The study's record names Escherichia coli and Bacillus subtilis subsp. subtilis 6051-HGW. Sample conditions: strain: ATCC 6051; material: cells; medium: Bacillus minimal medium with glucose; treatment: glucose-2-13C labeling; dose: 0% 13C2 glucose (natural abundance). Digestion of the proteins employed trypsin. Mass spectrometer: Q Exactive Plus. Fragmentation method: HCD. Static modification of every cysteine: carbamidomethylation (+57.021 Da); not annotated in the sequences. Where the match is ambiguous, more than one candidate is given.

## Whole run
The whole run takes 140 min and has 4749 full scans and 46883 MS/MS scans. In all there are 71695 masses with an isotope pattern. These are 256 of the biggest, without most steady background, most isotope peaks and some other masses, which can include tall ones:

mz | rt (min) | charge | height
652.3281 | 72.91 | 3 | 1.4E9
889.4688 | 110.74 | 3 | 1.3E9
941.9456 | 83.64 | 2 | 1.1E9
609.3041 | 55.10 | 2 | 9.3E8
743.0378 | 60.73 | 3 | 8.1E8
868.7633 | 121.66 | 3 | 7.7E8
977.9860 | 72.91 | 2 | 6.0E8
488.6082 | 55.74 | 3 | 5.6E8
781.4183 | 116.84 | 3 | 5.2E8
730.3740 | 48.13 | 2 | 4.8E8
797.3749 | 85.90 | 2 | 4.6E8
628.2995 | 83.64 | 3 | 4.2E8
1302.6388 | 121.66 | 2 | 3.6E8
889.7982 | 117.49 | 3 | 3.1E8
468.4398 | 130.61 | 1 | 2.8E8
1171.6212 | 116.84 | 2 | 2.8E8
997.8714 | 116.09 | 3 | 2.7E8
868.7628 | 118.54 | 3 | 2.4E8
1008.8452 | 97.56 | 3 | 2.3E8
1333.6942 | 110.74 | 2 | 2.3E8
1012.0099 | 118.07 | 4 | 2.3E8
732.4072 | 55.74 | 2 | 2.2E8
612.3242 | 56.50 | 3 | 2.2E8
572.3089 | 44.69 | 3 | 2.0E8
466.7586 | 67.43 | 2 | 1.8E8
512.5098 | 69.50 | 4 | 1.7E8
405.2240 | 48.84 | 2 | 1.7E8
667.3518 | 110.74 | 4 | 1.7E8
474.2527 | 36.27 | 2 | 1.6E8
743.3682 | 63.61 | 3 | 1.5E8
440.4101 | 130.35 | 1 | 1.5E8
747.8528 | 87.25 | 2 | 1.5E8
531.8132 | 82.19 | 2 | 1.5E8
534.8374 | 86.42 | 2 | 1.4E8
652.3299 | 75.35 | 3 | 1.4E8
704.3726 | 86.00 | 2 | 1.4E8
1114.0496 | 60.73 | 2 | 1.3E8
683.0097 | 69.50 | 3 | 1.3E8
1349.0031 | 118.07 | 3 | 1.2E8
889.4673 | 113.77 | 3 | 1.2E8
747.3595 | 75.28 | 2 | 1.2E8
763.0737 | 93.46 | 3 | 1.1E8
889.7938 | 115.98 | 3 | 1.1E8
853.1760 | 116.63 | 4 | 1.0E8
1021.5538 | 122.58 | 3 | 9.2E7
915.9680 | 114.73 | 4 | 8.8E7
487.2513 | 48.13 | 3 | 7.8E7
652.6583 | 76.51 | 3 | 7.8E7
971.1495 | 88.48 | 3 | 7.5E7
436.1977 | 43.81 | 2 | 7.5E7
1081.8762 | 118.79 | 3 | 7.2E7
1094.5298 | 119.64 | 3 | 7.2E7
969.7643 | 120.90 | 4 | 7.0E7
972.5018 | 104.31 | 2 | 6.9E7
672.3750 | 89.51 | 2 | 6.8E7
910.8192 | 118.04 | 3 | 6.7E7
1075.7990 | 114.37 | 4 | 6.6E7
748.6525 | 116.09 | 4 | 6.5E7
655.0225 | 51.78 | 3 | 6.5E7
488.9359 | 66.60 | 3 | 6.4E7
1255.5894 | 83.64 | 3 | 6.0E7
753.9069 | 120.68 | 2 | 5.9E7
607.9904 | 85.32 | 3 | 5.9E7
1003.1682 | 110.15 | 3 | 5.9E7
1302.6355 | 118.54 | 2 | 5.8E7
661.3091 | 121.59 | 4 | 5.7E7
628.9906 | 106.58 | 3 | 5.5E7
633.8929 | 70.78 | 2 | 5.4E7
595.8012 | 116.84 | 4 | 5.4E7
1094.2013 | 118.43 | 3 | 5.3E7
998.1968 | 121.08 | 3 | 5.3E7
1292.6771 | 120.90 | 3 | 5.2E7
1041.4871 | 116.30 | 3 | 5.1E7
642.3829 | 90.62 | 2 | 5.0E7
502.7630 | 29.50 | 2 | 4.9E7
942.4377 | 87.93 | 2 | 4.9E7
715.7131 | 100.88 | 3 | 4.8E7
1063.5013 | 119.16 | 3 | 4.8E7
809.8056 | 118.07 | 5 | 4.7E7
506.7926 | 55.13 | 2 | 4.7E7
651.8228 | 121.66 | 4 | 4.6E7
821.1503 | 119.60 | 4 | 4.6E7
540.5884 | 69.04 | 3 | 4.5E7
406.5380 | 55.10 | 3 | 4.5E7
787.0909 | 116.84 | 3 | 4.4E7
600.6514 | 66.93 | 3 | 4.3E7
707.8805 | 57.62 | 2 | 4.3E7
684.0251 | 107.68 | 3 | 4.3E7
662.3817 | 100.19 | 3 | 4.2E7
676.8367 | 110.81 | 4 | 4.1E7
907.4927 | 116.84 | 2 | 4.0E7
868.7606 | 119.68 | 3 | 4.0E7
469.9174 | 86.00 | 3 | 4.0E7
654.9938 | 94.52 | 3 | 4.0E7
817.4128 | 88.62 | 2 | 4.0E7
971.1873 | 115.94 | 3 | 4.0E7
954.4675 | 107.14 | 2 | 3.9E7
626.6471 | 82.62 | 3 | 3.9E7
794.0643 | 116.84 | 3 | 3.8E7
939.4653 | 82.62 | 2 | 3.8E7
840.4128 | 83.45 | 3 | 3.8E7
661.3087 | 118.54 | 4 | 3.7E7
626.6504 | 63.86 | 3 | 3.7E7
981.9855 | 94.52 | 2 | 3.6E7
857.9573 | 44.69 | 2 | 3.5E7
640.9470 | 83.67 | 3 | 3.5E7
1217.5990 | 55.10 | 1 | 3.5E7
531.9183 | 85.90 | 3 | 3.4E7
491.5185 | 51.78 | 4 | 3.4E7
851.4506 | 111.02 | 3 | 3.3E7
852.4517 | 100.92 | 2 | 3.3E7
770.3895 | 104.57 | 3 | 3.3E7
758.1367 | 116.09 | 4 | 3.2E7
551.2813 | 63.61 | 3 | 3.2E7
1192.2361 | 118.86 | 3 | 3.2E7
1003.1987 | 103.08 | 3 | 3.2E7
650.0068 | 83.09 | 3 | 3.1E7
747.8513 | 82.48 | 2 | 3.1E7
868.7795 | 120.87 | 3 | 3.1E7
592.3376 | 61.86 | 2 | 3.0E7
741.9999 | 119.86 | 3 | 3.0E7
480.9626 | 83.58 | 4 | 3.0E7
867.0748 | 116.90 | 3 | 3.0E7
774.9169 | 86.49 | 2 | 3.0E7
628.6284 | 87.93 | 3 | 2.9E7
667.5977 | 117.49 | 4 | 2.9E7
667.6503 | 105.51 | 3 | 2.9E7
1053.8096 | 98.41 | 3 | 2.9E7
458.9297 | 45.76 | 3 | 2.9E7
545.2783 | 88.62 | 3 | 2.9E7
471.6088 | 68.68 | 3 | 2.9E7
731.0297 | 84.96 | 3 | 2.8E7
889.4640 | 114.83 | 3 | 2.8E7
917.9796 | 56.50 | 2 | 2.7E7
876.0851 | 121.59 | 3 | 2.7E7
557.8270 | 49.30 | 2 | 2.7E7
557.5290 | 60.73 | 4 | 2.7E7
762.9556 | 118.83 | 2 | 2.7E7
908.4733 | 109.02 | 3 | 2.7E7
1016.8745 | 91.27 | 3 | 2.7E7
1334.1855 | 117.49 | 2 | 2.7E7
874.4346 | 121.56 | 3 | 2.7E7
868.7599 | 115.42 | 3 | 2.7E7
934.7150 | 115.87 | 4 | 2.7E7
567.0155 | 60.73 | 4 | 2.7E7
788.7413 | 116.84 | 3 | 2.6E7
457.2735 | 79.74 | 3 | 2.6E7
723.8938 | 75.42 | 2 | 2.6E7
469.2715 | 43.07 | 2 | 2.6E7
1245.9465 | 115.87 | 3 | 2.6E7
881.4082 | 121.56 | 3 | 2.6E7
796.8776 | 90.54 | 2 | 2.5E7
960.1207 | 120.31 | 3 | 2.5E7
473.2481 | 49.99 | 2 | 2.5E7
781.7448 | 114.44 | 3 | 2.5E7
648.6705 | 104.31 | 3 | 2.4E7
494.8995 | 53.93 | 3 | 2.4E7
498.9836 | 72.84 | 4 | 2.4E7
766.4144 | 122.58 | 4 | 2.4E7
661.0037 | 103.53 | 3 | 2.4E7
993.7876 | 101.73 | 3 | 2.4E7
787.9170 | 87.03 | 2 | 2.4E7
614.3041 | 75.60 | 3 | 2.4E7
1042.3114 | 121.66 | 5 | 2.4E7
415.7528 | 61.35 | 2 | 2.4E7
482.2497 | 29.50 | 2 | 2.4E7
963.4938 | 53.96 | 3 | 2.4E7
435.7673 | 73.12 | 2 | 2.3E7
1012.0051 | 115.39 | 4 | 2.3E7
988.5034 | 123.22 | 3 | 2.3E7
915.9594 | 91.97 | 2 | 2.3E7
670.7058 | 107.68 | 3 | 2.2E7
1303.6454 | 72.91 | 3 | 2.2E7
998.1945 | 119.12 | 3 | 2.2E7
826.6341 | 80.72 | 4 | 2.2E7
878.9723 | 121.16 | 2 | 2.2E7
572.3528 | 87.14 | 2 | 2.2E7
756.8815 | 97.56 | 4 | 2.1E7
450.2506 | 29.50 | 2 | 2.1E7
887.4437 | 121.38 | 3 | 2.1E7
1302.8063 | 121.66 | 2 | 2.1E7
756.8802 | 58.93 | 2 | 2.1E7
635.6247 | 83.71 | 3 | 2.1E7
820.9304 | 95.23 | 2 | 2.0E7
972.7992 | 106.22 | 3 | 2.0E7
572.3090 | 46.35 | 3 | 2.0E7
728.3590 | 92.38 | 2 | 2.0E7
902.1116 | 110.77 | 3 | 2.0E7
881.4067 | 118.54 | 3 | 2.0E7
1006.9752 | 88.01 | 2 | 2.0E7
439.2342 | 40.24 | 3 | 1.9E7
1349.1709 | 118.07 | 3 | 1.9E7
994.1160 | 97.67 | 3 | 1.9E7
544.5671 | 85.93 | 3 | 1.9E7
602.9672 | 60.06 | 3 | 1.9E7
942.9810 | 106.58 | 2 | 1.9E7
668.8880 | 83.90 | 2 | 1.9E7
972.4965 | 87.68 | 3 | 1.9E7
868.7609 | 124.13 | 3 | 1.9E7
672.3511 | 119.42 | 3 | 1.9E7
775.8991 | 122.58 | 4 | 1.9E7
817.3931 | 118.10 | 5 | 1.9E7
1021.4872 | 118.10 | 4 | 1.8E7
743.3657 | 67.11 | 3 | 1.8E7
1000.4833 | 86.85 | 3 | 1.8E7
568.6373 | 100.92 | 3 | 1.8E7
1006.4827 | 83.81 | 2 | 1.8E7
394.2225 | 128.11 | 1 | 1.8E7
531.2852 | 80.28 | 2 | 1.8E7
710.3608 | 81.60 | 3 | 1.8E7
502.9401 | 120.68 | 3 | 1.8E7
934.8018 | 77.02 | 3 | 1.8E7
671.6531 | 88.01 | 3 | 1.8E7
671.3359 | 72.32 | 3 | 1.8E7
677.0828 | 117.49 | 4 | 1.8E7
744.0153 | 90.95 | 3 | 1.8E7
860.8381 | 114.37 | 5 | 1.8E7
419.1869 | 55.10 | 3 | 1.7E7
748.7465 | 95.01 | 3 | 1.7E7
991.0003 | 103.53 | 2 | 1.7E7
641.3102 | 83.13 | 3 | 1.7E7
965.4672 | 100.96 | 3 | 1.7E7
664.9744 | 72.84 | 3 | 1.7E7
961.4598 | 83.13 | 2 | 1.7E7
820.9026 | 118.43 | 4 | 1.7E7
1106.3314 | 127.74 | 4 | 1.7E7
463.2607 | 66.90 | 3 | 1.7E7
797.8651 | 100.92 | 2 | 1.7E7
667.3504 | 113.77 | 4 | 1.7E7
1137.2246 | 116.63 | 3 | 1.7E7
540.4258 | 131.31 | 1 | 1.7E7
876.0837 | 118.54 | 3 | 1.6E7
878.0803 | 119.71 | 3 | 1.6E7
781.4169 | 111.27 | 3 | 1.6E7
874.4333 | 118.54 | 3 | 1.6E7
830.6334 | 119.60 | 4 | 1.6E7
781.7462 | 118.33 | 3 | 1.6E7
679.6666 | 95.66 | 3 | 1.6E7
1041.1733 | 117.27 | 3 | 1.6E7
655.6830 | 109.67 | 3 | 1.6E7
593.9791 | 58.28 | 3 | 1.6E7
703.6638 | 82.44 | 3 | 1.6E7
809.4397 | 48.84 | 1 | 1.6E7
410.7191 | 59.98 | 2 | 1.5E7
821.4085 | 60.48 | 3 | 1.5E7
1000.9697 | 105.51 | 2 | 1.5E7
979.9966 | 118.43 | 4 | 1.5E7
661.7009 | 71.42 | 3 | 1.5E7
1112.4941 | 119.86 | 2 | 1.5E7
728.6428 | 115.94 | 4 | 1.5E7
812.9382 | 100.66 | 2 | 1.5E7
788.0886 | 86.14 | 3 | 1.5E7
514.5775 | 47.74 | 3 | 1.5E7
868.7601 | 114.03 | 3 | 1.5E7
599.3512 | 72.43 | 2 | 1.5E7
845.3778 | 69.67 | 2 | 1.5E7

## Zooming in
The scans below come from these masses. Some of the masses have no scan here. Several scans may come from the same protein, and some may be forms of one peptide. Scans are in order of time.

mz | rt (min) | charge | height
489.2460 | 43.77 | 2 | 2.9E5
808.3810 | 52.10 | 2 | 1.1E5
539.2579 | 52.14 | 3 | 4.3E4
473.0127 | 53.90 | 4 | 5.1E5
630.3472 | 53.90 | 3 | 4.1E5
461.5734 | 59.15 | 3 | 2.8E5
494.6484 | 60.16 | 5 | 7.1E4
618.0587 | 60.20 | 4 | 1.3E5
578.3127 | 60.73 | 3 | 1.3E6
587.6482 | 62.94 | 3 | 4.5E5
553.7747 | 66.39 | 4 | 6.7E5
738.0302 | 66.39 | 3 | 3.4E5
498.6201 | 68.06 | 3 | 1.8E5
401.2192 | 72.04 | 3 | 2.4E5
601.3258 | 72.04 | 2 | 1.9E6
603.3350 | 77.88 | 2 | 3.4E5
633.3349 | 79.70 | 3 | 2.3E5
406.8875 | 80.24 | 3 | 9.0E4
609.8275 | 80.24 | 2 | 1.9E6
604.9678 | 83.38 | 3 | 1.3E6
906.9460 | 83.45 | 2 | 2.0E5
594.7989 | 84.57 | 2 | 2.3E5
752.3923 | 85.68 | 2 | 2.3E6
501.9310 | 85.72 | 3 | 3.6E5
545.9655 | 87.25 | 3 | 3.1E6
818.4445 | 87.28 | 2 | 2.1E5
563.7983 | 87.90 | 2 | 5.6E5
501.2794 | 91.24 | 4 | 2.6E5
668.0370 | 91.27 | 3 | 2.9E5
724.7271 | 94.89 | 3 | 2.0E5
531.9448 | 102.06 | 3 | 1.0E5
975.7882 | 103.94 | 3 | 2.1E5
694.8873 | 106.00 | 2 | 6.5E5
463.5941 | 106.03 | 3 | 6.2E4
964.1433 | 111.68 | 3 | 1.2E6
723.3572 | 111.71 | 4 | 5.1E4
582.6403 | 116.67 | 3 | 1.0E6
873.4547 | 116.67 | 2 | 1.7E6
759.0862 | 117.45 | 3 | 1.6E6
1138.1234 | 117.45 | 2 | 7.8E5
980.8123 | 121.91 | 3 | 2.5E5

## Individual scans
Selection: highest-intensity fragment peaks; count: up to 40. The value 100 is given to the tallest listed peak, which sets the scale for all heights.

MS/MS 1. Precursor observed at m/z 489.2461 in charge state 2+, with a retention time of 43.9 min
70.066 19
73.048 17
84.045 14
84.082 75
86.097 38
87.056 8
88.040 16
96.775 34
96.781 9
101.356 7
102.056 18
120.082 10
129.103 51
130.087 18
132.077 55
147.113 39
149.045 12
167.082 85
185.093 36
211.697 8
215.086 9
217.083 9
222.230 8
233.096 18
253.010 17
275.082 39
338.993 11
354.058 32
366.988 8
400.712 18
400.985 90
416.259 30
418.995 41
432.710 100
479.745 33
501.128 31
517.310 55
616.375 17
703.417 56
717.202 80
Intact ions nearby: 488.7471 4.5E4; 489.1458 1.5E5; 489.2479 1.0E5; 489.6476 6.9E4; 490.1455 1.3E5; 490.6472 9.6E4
Likeliest peptide: NCSVTGLAR [98%]
Annotated peaks:
86.097  imm(L/I)
87.056  a1
275.082  b2
416.259  y4
517.310  y5
616.375  y6
703.417  y7

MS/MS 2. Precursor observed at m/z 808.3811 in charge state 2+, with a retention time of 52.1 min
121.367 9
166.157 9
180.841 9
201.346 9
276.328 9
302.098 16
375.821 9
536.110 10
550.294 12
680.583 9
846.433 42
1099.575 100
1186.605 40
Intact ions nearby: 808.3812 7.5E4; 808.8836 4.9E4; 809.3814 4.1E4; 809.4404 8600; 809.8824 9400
Likeliest peptide: DGEQSPGVNLNTQEK [90%]
Annotated peaks:
302.098  b3
550.294  y10(2+)
846.433  y7
1099.575  y10
1186.605  y11

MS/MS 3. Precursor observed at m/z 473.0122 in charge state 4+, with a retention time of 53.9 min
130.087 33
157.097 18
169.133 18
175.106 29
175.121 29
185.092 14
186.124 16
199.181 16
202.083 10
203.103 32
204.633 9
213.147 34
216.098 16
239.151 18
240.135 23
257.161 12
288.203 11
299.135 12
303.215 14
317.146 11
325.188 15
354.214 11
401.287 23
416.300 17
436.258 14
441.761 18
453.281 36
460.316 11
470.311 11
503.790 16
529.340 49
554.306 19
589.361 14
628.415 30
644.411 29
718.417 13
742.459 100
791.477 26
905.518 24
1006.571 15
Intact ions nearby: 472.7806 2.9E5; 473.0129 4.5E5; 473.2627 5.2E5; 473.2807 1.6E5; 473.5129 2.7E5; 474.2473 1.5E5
Likeliest peptide: KQPVQSNTTNFDILKR [99%]
Annotated peaks:
175.121  y1
239.151  b2-H2O
240.135  b2-NH3
257.161  b2
303.215  y2
325.188  internal QPV
354.214  b3
416.300  y3
436.258  b4-NH3
453.281  b4
503.790  y8(2+)
554.306  y9(2+)
644.411  y5
791.477  y6
905.518  y7
1006.571  y8
Probably mixed in: TTNVQLLR (2+, m/z 472.78): b2 203.103, y2 288.203, b3 317.146, y3 401.287, y5 628.415, y6 742.459

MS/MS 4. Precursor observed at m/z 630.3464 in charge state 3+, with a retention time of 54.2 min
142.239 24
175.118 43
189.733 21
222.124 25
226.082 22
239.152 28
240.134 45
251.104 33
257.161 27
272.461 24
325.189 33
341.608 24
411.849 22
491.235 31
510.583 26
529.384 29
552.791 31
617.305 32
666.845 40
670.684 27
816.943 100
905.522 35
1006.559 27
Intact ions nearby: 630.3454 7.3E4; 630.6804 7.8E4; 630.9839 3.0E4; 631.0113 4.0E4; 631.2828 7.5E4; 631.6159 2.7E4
The same neutral mass as scan 3, at another charge and at about the same time. The peaks in common include scan 3's b2, y1, y7 and y8.
Likeliest peptide: KQPVQSNTTNFDILKR [90%]
Annotated peaks:
175.118  y1
239.152  b2-H2O
240.134  b2-NH3
257.161  b2
325.189  internal QPV
529.384  y4
816.943  y14(2+)
905.522  y7
1006.559  y8

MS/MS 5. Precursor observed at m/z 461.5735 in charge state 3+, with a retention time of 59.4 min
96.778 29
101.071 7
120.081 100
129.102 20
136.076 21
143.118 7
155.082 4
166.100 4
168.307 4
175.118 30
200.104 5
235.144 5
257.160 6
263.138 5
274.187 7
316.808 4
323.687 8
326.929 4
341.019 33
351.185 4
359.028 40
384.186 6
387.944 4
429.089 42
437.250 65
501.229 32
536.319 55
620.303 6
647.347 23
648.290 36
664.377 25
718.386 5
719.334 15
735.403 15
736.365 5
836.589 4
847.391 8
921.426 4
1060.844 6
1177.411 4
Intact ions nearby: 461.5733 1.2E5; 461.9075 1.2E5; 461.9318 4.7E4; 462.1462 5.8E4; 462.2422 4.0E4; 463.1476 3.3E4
Likeliest peptide: KGEDAFAQVYVR [99%]
Annotated peaks:
101.071  imm(Q)
120.081  imm(F)
136.076  imm(Y)
175.118  y1
200.104  internal AQ
235.144  internal VY-CO
257.160  y2-NH3
263.138  internal VY
274.187  y2
437.250  y3
501.229  b5
536.319  y4
647.347  y5-NH3
664.377  y5
718.386  y6-NH3
719.334  b7
847.391  b8

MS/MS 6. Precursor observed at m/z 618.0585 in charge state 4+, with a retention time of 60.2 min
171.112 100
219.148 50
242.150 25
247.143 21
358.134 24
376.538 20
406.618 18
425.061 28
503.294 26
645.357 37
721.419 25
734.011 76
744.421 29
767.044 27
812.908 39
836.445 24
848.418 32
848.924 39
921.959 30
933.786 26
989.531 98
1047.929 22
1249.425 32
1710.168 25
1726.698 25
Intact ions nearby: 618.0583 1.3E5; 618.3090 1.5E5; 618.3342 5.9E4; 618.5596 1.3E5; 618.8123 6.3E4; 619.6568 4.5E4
Likeliest peptide: AVVGDNAFAHESGIHQDGFLKEK [90%]
Annotated peaks:
171.112  b2
358.134  internal GDNA
721.419  y6
734.011  y20(3+)
767.044  y21(3+)
812.908  y14(2+)
836.445  y7
848.418  y15(2+)
848.924  y15(2+) iso1
921.959  y16(2+)

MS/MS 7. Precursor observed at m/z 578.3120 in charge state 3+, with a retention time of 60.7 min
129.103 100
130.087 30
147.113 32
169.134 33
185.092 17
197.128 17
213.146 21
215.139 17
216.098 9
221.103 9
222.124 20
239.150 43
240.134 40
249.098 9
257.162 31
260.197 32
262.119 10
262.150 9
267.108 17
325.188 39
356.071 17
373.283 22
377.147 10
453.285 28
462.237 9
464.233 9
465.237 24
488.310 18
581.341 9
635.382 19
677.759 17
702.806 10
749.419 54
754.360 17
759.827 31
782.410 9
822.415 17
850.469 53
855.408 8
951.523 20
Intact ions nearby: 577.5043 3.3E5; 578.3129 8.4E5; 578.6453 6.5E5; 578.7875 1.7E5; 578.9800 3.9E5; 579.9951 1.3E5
Against scan 4, the neutral mass is about 156.10 Da lighter. Shared peaks include that scan's b2. Shifted by that mass: that scan's y4 to 373.283 (y3 here), y7 to 749.419 (y6 here), y8 to 850.469 (y7 here).
Likeliest peptide: KQPVQSNTTNFDILK [99%]
Annotated peaks:
129.103  y1-H2O
130.087  y1-NH3
147.113  y1
169.134  internal PV-CO
197.128  internal PV
216.098  internal QS
239.150  b2-H2O
240.134  b2-NH3
257.162  b2
260.197  y2
262.119  internal NF
325.188  internal QPV
373.283  y3
377.147  internal NFD
453.285  b4
488.310  y4
581.341  b5
635.382  y5
749.419  y6
782.410  b7
850.469  y7
951.523  y8

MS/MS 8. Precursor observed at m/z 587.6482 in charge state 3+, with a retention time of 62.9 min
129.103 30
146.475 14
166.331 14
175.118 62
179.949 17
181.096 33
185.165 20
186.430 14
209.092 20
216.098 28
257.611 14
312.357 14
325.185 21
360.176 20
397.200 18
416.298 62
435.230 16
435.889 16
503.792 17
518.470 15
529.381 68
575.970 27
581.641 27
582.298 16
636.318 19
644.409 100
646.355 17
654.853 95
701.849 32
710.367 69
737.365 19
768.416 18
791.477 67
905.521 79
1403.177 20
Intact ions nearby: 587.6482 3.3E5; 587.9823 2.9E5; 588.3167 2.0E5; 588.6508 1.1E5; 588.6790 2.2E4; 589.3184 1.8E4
Compared with scan 4, the neutral mass is about 128.09 Da lighter. The peaks in common include scan 4's y1, y4 and y7.
Likeliest peptide: QPVQSNTTNFDILKR [99%]
Annotated peaks:
175.118  y1
209.092  b2-NH3
216.098  internal QS
325.185  b3
416.298  y3
435.230  b4-H2O
503.792  y8(2+)
529.381  y4
581.641  parent-H2O(3+)
636.318  b6-H2O
644.409  y5
654.853  y11(2+)
710.367  y12-NH3(2+)
737.365  b7-H2O
768.416  y13(2+)
791.477  y6
905.521  y7

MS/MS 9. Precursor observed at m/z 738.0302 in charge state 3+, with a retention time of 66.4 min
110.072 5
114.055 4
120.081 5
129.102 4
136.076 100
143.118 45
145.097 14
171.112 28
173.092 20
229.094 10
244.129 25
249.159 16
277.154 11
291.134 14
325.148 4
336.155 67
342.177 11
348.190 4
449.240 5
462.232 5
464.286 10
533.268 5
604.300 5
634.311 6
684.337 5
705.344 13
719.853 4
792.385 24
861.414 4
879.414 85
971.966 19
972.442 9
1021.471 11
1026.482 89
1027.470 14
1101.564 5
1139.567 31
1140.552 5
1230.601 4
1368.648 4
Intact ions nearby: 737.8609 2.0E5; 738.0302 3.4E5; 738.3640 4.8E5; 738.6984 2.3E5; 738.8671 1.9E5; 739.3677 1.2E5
Relative to scan 6, this peptide measures about 257.14 Da lighter. The peaks in common include scan 6's b2. Moved by the same mass, divided by the ion's charge: that scan's y6 to 464.286 (y4 here), y14(2+) to 684.337 (y12(2+) here), y15(2+) to 719.853 (y13(2+) here).
Likeliest peptide: AVVGDNAFAHESGIHQDGFLK [90%]
Annotated peaks:
110.072  imm(H)
120.081  imm(F)
129.102  y1-H2O
143.118  a2
171.112  b2
464.286  y4
684.337  y12(2+)
719.853  y13(2+)
1021.471  y19(2+)
1101.564  y10
1230.601  y11
1368.648  b14
Probably mixed in: TAYLFSSTSNVER (2+, m/z 737.86): b2 173.092, b3 336.155, b4 449.240, y5 604.300, y7 792.385, y8 879.414, y9 1026.482, y10 1139.567

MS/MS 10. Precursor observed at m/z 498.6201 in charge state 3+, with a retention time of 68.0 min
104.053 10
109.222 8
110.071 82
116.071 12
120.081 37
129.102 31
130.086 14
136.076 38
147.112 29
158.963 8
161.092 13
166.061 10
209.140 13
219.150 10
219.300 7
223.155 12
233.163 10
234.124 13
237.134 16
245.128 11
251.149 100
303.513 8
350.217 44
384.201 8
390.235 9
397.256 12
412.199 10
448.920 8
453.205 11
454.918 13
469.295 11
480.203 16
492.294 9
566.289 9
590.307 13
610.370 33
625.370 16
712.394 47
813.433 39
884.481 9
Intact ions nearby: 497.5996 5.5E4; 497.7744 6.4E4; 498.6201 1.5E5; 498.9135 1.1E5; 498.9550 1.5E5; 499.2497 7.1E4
Likeliest peptide: IHVFIATSDIHLK [99%]
Annotated peaks:
110.071  imm(H)
120.081  imm(F)
129.102  y1-H2O
130.086  y1-NH3
147.112  y1
209.140  internal HV-CO
223.155  a2
237.134  internal HV
251.149  b2
350.217  b3
384.201  internal HVF
397.256  y3
453.205  internal SDIH
610.370  b5
625.370  y5
712.394  y6
813.433  y7
884.481  y8

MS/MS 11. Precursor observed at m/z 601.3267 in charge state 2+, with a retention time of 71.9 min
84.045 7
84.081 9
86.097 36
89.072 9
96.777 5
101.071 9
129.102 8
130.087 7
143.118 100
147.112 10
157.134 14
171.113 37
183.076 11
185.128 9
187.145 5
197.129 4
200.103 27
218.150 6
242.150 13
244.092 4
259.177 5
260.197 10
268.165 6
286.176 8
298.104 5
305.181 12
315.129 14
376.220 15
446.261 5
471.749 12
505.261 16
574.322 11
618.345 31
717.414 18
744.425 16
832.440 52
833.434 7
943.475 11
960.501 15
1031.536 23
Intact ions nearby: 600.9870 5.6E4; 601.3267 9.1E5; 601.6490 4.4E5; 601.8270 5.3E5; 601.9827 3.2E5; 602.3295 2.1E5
Likeliest peptide: GIAQDVLEASAK [99%]
Annotated peaks:
84.045  imm(E-H2O)
84.081  imm(K-NH3)
86.097  imm(L/I)
101.071  imm(Q)
129.102  y1-H2O
130.087  y1-NH3
143.118  a2
147.112  y1
157.134  internal IA-CO
171.113  b2
185.128  internal IA
200.103  internal AQ
218.150  y2
242.150  b3
244.092  internal QD
305.181  y3
315.129  internal AQD
376.220  y4
471.749  y9-H2O(2+)
505.261  y5
618.345  y6
717.414  y7
832.440  y8
943.475  y9-NH3
960.501  y9
1031.536  y10

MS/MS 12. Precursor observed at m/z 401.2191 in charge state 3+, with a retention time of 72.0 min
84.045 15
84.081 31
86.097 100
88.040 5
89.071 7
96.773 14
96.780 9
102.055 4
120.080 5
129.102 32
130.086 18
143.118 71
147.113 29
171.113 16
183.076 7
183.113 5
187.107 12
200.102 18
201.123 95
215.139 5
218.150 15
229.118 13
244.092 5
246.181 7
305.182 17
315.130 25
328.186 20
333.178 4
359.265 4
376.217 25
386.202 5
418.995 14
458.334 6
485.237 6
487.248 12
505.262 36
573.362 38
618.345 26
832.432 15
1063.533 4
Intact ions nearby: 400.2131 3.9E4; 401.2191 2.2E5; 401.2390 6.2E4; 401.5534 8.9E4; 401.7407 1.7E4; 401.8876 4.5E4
Same neutral mass as scan 11, at another charge and at about the same time. Shared peaks include scan 11's b2, y1, y2, y3, y4, y5 and y6.
Likeliest peptide: GIAQDVLEASAK [99%]
Annotated peaks:
84.045  imm(E-H2O)
84.081  imm(K-NH3)
86.097  imm(L/I)
88.040  imm(D)
102.055  imm(E)
129.102  y1-H2O
130.086  y1-NH3
143.118  a2
147.113  y1
171.113  b2
200.102  internal AQ
201.123  y2-NH3
218.150  y2
244.092  internal QD
305.182  y3
315.130  internal AQD
328.186  internal DVL
376.217  y4
485.237  b5
487.248  y5-H2O
505.262  y5
618.345  y6

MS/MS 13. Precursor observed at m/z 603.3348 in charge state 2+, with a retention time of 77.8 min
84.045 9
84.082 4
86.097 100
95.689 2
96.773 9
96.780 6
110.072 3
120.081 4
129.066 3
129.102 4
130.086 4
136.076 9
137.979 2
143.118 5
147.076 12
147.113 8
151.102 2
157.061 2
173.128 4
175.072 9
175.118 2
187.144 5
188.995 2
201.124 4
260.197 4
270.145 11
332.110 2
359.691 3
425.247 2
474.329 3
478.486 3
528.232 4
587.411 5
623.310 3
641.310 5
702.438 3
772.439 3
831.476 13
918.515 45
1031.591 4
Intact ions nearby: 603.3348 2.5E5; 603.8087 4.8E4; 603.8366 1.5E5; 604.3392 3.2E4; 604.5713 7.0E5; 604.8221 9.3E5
Likeliest peptide: SSISEDLTIIK [99%]
Annotated peaks:
84.045  imm(E-H2O)
84.082  imm(K-NH3)
86.097  imm(L/I)
129.102  y1-H2O
130.086  y1-NH3
147.076  a2
147.113  y1
157.061  b2-H2O
173.128  internal SI-CO
175.072  b2
201.124  internal SI
260.197  y2
270.145  b3-H2O
332.110  internal SED
474.329  y4
587.411  y5
702.438  y6
831.476  y7
918.515  y8
1031.591  y9

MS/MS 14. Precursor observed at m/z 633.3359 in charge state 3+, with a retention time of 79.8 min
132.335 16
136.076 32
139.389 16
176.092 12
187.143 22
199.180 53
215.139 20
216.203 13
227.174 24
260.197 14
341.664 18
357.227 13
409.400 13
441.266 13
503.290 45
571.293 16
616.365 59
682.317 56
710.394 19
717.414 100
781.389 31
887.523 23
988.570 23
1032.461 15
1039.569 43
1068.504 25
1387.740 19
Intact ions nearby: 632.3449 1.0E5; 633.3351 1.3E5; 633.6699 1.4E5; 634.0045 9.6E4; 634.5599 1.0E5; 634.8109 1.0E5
Likeliest peptide: KDFYQVETGITLNEIK [99%]
Annotated peaks:
136.076  imm(Y)
187.143  internal IT-CO
215.139  internal IT
260.197  y2
341.664  b5(2+)
503.290  y4
616.365  y5
682.317  b5
717.414  y6
781.389  b6
887.523  y8
988.570  y9
1068.504  b9

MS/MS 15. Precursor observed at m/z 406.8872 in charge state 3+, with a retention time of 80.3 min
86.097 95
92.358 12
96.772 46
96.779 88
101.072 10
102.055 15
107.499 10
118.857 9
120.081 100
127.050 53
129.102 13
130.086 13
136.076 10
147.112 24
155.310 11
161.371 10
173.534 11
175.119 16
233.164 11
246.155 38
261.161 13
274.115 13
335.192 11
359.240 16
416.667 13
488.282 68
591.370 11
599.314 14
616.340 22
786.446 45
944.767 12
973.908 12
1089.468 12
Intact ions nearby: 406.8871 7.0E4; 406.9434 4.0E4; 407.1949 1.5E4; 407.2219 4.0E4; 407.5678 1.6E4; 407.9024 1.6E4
Likeliest peptide: GDFLAVQEIAR [99%]
Annotated peaks:
86.097  imm(L/I)
101.072  imm(Q)
102.055  imm(E)
120.081  imm(F)
175.119  y1
233.164  internal FL-CO
246.155  y2
261.161  internal FL
359.240  y3
488.282  y4
599.314  y5-NH3
616.340  y5
786.446  y7

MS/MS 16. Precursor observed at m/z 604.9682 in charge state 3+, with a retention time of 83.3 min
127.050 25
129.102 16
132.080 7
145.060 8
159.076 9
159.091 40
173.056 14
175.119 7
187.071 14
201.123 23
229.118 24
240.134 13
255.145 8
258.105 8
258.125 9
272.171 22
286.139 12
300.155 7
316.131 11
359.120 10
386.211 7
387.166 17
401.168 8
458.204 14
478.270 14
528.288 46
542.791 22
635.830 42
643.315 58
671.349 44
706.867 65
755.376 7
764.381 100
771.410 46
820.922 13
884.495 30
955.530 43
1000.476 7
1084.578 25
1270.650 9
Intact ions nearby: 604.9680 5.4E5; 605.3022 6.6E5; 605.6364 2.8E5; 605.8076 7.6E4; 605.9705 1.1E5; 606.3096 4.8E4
Likeliest peptide: GDIDAAWEALKDGAQPR [99%]
Annotated peaks:
145.060  a2
159.076  internal DA-CO
159.091  imm(W)
173.056  b2
175.119  y1
187.071  internal DA
201.123  internal DI-CO
229.118  internal DI
255.145  y2-NH3
258.125  internal AW
272.171  y2
286.139  b3
300.155  internal IDA
316.131  internal WE
386.211  y7(2+)
387.166  internal AWE
401.168  b4
458.204  internal AAWE
478.270  y9(2+)
528.288  y5
542.791  y10(2+)
635.830  y11(2+)
643.315  y6
671.349  y12(2+)
706.867  y13(2+)
755.376  y14-H2O(2+)
764.381  y14(2+)
771.410  y7
820.922  y15(2+)
884.495  y8
955.530  y9
1084.578  y10
1270.650  y11

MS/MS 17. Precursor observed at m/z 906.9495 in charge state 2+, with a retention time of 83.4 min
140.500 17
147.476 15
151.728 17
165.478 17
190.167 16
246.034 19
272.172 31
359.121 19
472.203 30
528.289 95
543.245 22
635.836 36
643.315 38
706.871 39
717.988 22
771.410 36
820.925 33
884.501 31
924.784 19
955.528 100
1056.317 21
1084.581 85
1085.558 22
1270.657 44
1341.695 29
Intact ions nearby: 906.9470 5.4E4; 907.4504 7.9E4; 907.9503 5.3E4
Same neutral mass as scan 16, in a different charge state and at about the same time. The peaks in common include scan 16's y7, y8, y9, y10, y11, y11(2+), y13(2+) and y15(2+).
Likeliest peptide: GDIDAAWEALKDGAQPR [99%]
Annotated peaks:
272.172  y2
472.203  b5
528.289  y5
543.245  b6
635.836  y11(2+)
643.315  y6
706.871  y13(2+)
771.410  y7
820.925  y15(2+)
884.501  y8
955.528  y9
1084.581  y10
1270.657  y11
1341.695  y12

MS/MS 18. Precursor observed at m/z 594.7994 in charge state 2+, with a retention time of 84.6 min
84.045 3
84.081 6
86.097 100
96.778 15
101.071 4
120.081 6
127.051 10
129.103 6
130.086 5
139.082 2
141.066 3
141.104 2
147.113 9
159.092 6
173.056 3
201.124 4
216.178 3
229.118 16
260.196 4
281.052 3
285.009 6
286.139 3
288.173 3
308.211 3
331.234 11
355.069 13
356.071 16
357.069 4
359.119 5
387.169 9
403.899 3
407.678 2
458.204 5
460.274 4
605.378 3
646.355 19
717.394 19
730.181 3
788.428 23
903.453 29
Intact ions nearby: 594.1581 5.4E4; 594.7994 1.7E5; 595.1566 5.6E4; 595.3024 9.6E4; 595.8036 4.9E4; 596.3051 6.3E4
Relative to scan 16, the neutral mass is about 624.30 Da lighter. Shared peaks include scan 16's b2 and b3. Moved by the same mass: scan 16's y7 to 147.113 (y1 here), y8 to 260.196 (y2 here), y9 to 331.234 (y3 here), y10 to 460.274 (y4 here), y11 to 646.355 (y5 here).
Likeliest peptide: GDIDAAWEALK [99%]
Annotated peaks:
84.045  imm(E-H2O)
84.081  imm(K-NH3)
86.097  imm(L/I)
129.103  y1-H2O
130.086  y1-NH3
147.113  y1
159.092  imm(W)
173.056  b2
201.124  internal DI-CO
229.118  internal DI
260.196  y2
286.139  b3
331.234  y3
387.169  internal AWE
458.204  internal AAWE
460.274  y4
646.355  y5
717.394  y6
788.428  y7
903.453  y8

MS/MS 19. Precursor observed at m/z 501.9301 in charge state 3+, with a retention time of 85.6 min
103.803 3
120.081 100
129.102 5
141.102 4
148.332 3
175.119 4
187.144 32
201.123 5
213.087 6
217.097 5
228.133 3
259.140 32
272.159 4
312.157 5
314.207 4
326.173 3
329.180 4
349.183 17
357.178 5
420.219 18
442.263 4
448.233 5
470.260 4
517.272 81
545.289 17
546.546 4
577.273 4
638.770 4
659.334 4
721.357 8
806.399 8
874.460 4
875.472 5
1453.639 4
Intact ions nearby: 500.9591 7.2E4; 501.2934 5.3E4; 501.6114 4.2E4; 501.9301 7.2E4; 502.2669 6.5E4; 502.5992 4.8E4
Likeliest peptide: LGADIIEAGFPASSR [99%]
Annotated peaks:
120.081  imm(F)
175.119  y1
259.140  y5(2+)
329.180  a4
349.183  y3
357.178  b4
420.219  y4
442.263  a5
470.260  b5
517.272  y5
721.357  y7

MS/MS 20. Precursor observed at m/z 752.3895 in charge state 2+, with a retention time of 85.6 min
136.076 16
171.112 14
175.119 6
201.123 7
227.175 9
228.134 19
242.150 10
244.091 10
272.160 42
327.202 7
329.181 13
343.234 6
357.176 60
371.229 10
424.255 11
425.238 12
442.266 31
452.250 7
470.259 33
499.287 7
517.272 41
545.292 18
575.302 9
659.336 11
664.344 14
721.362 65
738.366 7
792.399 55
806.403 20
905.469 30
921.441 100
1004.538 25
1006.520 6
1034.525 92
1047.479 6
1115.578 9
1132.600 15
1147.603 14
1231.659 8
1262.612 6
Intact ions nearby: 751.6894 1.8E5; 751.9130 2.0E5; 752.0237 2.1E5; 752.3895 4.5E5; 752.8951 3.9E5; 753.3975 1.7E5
The same neutral mass as scan 19, in a different charge state and at about the same time. Recurring here: that scan's b4, b5, y1, y5 and y7.
Likeliest peptide: LGADIIEAGFPASSR [90%]
Annotated peaks:
171.112  b2
175.119  y1
227.175  internal II
242.150  b3
244.091  internal GAD
329.181  a4
357.176  b4
442.266  a5
452.250  b5-H2O
470.259  b5
517.272  y5
664.344  y6
721.362  y7
792.399  y8
921.441  y9
1034.525  y10
1147.603  y11

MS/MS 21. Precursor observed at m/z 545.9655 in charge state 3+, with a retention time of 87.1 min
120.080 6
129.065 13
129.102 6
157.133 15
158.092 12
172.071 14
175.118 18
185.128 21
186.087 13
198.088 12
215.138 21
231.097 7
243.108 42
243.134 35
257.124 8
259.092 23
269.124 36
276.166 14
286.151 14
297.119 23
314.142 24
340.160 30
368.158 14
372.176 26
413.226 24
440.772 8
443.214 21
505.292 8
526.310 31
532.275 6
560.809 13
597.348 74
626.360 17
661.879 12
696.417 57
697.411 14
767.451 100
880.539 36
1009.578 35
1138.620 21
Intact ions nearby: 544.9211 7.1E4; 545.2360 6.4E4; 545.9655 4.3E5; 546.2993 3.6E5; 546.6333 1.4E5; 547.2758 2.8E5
Likeliest peptide: AGNAALEEIAVALHTR [99%]
Annotated peaks:
129.065  b2
157.133  internal AL-CO
158.092  y1-NH3
172.071  internal GN
175.118  y1
185.128  internal AL
186.087  internal NA
215.138  internal LE-CO
231.097  internal EE-CO
243.108  b3
243.134  internal LE
257.124  internal NAA
259.092  internal EE
276.166  y2
286.151  a4
297.119  b4-NH3
314.142  b4
368.158  b5-NH3
372.176  internal LEE
413.226  y3
440.772  y8(2+)
443.214  internal ALEE
505.292  y9(2+)
526.310  y4
560.809  y10-H2O(2+)
597.348  y5
626.360  y11(2+)
661.879  y12(2+)
696.417  y6
767.451  y7
880.539  y8
1009.578  y9
1138.620  y10

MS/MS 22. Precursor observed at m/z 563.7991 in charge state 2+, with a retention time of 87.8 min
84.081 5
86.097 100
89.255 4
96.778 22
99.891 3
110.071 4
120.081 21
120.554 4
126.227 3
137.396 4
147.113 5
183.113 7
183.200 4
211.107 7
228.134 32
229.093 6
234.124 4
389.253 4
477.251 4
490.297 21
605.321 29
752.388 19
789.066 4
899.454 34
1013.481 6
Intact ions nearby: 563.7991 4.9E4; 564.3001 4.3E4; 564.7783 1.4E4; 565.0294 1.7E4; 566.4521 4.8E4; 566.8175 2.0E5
Likeliest peptide: INFFDTTLR [99%]
Annotated peaks:
86.097  imm(L/I)
120.081  imm(F)
211.107  b2-NH3
228.134  b2
389.253  y3
490.297  y4
605.321  y5
752.388  y6
899.454  y7

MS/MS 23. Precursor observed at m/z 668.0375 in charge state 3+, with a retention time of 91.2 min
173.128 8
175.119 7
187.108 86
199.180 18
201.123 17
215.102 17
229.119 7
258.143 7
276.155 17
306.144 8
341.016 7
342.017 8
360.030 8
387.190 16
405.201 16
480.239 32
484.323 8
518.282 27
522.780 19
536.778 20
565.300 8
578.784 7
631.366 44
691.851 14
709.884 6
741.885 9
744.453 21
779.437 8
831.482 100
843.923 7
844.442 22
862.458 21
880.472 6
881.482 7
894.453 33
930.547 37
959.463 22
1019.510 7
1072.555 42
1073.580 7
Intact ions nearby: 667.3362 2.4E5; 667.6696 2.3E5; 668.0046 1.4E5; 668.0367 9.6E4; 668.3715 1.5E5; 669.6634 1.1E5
Likeliest peptide: KKEITDEDLVSLILEEK [99%]
Annotated peaks:
173.128  internal SL-CO
187.108  internal VS
201.123  internal SL
229.119  internal DL
258.143  y2-H2O
276.155  y2
387.190  y3-H2O
405.201  y3
480.239  b8(2+)
518.282  y4
536.778  b9(2+)
631.366  y5
744.453  y6
831.482  y7
844.442  b7
930.547  y8
959.463  b8
1072.555  b9

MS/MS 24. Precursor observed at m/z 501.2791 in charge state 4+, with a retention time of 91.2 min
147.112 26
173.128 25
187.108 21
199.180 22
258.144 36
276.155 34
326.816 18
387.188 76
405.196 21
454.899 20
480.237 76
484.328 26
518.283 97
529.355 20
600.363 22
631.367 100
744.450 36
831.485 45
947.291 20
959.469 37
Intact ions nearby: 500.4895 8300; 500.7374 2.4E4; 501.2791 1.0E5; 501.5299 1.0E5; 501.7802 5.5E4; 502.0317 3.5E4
The same neutral mass as scan 23, in a different charge state and at about the same time. Recurring here: scan 23's b8, b8(2+), y2, y3, y4, y5, y6 and y7.
Likeliest peptide: KKEITDEDLVSLILEEK [99%]
Annotated peaks:
147.112  y1
187.108  internal VS
258.144  y2-H2O
276.155  y2
387.188  y3-H2O
405.196  y3
480.237  b8(2+)
518.283  y4
631.367  y5
744.450  y6
831.485  y7
959.469  b8

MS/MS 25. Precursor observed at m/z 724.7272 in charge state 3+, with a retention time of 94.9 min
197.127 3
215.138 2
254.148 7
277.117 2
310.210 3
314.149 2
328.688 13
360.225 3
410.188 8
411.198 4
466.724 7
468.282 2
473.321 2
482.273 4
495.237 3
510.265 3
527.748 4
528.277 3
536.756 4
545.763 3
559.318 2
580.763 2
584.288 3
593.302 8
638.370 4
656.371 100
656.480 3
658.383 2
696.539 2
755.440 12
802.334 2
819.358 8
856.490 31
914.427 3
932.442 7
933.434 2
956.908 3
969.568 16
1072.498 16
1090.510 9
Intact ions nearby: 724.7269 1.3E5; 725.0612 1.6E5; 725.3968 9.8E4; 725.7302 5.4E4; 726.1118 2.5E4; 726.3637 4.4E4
Likeliest peptide: QTFEQQGIGTLLTVPGAAGGVK [90%]
Annotated peaks:
197.127  internal VP
215.138  internal TL
254.148  internal VPG
277.117  internal FE
328.688  y8(2+)
360.225  y4
411.198  internal PGAAGG
559.318  y7
656.371  y8
755.440  y9
802.334  b7-NH3
819.358  b7
856.490  y10
914.427  b8-H2O
932.442  b8
969.568  y11
1072.498  b10-H2O
1090.510  b10

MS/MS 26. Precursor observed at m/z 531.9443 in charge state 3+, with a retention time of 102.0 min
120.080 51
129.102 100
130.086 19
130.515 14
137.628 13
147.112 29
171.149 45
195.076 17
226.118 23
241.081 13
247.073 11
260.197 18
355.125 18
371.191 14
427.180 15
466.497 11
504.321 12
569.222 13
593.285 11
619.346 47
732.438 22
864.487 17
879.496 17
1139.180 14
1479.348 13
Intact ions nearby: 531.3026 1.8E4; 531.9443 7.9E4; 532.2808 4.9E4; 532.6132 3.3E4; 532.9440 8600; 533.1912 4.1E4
Likeliest peptide: QEDVDKFLDMIIK [99%]
Annotated peaks:
120.080  imm(F)
129.102  y1-H2O
130.086  y1-NH3
147.112  y1
241.081  b2-NH3
247.073  internal DM
260.197  y2
355.125  b3-H2O
504.321  y4
569.222  b5-H2O
619.346  y5
732.438  y6
879.496  y7

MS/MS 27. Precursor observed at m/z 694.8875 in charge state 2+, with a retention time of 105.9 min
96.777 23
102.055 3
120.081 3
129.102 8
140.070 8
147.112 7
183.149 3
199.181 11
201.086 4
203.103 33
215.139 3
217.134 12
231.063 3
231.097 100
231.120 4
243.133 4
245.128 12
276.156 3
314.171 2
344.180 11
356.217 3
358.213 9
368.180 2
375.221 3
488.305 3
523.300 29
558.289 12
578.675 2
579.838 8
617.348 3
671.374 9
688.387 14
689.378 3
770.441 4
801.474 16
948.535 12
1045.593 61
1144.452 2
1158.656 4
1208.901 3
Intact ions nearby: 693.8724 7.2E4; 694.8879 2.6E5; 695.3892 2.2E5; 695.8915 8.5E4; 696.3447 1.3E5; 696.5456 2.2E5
Likeliest peptide: TELPFLAEIVEK [99%]
Annotated peaks:
102.055  imm(E)
120.081  imm(F)
129.102  y1-H2O
147.112  y1
201.086  internal AE
203.103  a2
215.139  internal EL-CO
217.134  internal PF-CO
231.097  b2
243.133  internal EL
245.128  internal PF
276.156  y2
314.171  internal LAE
344.180  b3
358.213  internal LPF
375.221  y3
488.305  y4
523.300  y9(2+)
558.289  internal PFLAE
579.838  y10(2+)
617.348  y5
671.374  internal PFLAEI
688.387  y6
801.474  y7
948.535  y8
1045.593  y9
1158.656  y10

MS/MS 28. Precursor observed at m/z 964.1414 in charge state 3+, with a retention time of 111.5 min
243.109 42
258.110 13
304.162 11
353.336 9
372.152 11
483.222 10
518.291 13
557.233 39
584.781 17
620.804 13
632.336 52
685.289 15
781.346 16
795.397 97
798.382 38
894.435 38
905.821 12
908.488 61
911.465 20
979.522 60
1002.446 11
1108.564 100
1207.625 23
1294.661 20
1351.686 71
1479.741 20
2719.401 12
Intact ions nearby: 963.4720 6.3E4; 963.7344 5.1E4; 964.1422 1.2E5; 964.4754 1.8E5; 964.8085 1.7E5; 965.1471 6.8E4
Likeliest peptide: NQENAQLIQEAATGAGSVEAIYNTLER [99%]
Annotated peaks:
243.109  b2
258.110  internal QE
304.162  y2
372.152  b3
518.291  y4
557.233  b5
632.336  y5
685.289  b6
781.346  b7-NH3
795.397  y6
798.382  b7
894.435  b8-NH3
908.488  y7
911.465  b8
979.522  y8
1108.564  y9
1207.625  y10
1294.661  y11
1351.686  y12
1479.741  y14

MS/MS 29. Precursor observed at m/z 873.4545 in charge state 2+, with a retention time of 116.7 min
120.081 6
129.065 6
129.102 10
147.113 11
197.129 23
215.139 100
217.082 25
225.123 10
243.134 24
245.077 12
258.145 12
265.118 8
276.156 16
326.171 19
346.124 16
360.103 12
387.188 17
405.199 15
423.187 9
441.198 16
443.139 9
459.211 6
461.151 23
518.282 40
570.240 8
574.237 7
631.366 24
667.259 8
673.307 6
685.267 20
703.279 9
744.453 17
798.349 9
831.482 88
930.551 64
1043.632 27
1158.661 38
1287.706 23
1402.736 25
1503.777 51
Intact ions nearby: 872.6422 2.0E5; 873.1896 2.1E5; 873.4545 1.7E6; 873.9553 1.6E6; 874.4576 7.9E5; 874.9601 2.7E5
Compared with scan 24, the neutral mass is about 256.19 Da lighter. Recurring here: scan 24's y1, y2, y3, y4, y5, y6 and y7. Shifted by that mass: that scan's b8 to 703.279 (b6 here).
Likeliest peptide: EITDEDLVSLILEEK [99%]
Annotated peaks:
129.102  y1-H2O
147.113  y1
215.139  a2
217.082  internal TD
225.123  b2-H2O
243.134  b2
245.077  internal DE
258.145  y2-H2O
276.156  y2
326.171  b3-H2O
346.124  internal TDE
360.103  internal DED
387.188  y3-H2O
405.199  y3
441.198  b4-H2O
459.211  b4
461.151  internal TDED
518.282  y4
570.240  b5-H2O
631.366  y5
685.267  b6-H2O
703.279  b6
744.453  y6
798.349  b7-H2O
831.482  y7
930.551  y8
1043.632  y9
1158.661  y10
1287.706  y11
1402.736  y12
1503.777  y13

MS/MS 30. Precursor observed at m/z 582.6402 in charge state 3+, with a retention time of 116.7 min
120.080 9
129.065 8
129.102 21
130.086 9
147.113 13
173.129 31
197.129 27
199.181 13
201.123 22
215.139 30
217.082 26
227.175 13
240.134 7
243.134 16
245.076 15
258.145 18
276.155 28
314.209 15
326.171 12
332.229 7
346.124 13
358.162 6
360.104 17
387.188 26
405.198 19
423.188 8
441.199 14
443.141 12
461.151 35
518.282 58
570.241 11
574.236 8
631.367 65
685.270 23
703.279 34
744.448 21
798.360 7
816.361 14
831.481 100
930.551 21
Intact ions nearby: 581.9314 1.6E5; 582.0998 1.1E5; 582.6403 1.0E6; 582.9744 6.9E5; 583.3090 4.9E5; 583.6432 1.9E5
The same neutral mass as scan 29, at another charge and at about the same time. The peaks in common include scan 29's y1, y2, y3, y4, y5, y6, y7 and y8.
Likeliest peptide: EITDEDLVSLILEEK [99%]
Annotated peaks:
129.102  y1-H2O
130.086  y1-NH3
147.113  y1
173.129  internal SL-CO
199.181  internal LI-CO
201.123  internal SL
215.139  a2
217.082  internal TD
227.175  internal LI
243.134  b2
245.076  internal DE
258.145  y2-H2O
276.155  y2
314.209  internal SLI
326.171  b3-H2O
346.124  internal TDE
358.162  internal EDL
360.104  internal DED
387.188  y3-H2O
405.198  y3
441.199  b4-H2O
461.151  internal TDED
518.282  y4
570.241  b5-H2O
631.367  y5
685.270  b6-H2O
703.279  b6
744.448  y6
816.361  b7
831.481  y7
930.551  y8

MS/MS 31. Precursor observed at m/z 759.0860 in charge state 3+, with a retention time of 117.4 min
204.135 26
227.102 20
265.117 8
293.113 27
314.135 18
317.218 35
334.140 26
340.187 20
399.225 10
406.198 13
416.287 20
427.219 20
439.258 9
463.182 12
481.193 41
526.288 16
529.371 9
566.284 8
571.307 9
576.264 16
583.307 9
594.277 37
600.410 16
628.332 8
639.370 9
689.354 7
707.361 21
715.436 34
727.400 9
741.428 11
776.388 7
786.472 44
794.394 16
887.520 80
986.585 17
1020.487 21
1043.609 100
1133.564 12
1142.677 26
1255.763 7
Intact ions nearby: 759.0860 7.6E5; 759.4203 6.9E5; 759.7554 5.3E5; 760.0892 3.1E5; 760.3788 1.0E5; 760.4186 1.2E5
Likeliest peptide: STYEIISPELVGVTADALVLGK [99%]
Annotated peaks:
204.135  y2
227.102  internal PE
265.117  internal TY
293.113  internal YE
314.135  internal SPE
317.218  y3
334.140  b3-H2O
340.187  internal PEL
399.225  internal ELVG
406.198  internal YEI
416.287  y4
427.219  internal ISPE
439.258  internal PELV
463.182  b4-H2O
481.193  b4
529.371  y5
566.284  a5
576.264  b5-H2O
594.277  b5
600.410  y6
689.354  b6-H2O
707.361  b6
715.436  y7
741.428  y15(2+)
776.388  b7-H2O
786.472  y8
794.394  b7
887.520  y9
986.585  y10
1020.487  b9
1043.609  y11
1133.564  b10
1142.677  y12
1255.763  y13

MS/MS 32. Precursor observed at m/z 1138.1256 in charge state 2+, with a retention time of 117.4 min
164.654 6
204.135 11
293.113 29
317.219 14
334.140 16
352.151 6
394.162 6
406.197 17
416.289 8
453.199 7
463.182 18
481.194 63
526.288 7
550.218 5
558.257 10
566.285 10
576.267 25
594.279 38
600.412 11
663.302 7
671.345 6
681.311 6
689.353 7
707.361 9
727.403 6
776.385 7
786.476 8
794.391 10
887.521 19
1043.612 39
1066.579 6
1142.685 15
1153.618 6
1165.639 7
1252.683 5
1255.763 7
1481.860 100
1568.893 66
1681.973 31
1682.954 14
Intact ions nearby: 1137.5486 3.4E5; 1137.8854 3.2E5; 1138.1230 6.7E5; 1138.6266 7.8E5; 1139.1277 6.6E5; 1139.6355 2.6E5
The same neutral mass as scan 31, in a different charge state and at about the same time. Recurring here: scan 31's y3, y4, y6, y8, y9, y11, y12 and y13.
Likeliest peptide: STYEIISPELVGVTADALVLGK [99%]
Annotated peaks:
204.135  y2
293.113  internal YE
317.219  y3
334.140  b3-H2O
352.151  b3
394.162  internal TYE
406.197  internal YEI
416.289  y4
453.199  a4
463.182  b4-H2O
481.194  b4
566.285  a5
576.267  b5-H2O
594.279  b5
600.412  y6
689.353  b6-H2O
707.361  b6
776.385  b7-H2O
786.476  y8
794.391  b7
887.521  y9
1043.612  y11
1142.685  y12
1255.763  y13
1481.860  y15
1568.893  y16
1681.973  y17

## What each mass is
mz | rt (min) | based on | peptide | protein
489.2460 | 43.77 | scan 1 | NCSVTGLAR | leuA
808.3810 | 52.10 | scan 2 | DGEQSPGVNLNTQEK | leuA
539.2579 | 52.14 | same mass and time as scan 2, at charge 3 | DGEQSPGVNLNTQEK | leuA
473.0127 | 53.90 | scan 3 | KQPVQSNTTNFDILKR | gpsB
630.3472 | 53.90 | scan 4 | KQPVQSNTTNFDILKR | gpsB
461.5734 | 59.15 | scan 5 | KGEDAFAQVYVR | leuA
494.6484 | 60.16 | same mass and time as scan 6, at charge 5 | AVVGDNAFAHESGIHQDGFLKEK | leuA
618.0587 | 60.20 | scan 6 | AVVGDNAFAHESGIHQDGFLKEK | leuA
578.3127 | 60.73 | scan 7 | KQPVQSNTTNFDILK | gpsB
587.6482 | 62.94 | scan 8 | QPVQSNTTNFDILKR | gpsB
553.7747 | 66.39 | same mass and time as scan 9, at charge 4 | AVVGDNAFAHESGIHQDGFLK | leuA
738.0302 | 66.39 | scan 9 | AVVGDNAFAHESGIHQDGFLK | leuA
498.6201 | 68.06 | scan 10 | IHVFIATSDIHLK | leuA
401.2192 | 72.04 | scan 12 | GIAQDVLEASAK | leuA
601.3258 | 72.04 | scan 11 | GIAQDVLEASAK | leuA
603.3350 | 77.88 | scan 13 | SSISEDLTIIK | purR
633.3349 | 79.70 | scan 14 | KDFYQVETGITLNEIK | leuA
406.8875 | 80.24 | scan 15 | GDFLAVQEIAR | leuA
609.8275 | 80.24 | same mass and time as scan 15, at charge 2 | GDFLAVQEIAR | leuA
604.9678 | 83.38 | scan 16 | GDIDAAWEALKDGAQPR | leuA
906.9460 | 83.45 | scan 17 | GDIDAAWEALKDGAQPR | leuA
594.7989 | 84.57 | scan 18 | GDIDAAWEALK | leuA
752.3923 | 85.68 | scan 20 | LGADIIEAGFPASSR | leuA
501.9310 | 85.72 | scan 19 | LGADIIEAGFPASSR | leuA
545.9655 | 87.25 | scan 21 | AGNAALEEIAVALHTR | leuA
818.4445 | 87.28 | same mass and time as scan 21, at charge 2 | AGNAALEEIAVALHTR | leuA
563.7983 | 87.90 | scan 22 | INFFDTTLR | leuA
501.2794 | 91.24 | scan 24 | KKEITDEDLVSLILEEK | leuA
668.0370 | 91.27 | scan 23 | KKEITDEDLVSLILEEK | leuA
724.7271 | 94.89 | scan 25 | QTFEQQGIGTLLTVPGAAGGVK | purR
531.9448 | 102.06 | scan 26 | QEDVDKFLDMIIK | gpsB
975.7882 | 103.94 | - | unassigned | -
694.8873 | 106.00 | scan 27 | TELPFLAEIVEK | leuA
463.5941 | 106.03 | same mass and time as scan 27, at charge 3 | TELPFLAEIVEK | leuA
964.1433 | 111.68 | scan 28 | NQENAQLIQEAATGAGSVEAIYNTLER | leuA
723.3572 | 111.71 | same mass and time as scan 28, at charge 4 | NQENAQLIQEAATGAGSVEAIYNTLER | leuA
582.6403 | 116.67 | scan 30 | EITDEDLVSLILEEK | leuA
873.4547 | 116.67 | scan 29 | EITDEDLVSLILEEK | leuA
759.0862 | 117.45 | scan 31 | STYEIISPELVGVTADALVLGK | leuA
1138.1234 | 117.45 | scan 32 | STYEIISPELVGVTADALVLGK | leuA
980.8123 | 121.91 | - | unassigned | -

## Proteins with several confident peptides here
- Scans 1, 2, 5, 6, 9, 10, 11, 12, 14, 15, 16, 17, 18, 19, 20, 21, 22, 23, 24, 27, 28, 29, 30, 31 and 32: 19 peptides of 2-isopropylmalate synthase (leuA, P94565). These scans cover residues 4-27, 37-62, 66-74, 78-107, 145-156, 235-266, 285-329, 366-382, 413-439, 457-468 and 480-491 of its 518 residues.
- Scans 3, 4, 7, 8 and 26: 4 peptides of Cell cycle protein GpsB (gpsB, P0CI74). These scans cover residues 27-39 and 68-83 of its 98 residues.
- Scans 13 and 25: 2 peptides of Purine biosynthesis transcriptional repressor PurR (purR, P37551). These scans cover residues 38-70 of its 285 residues.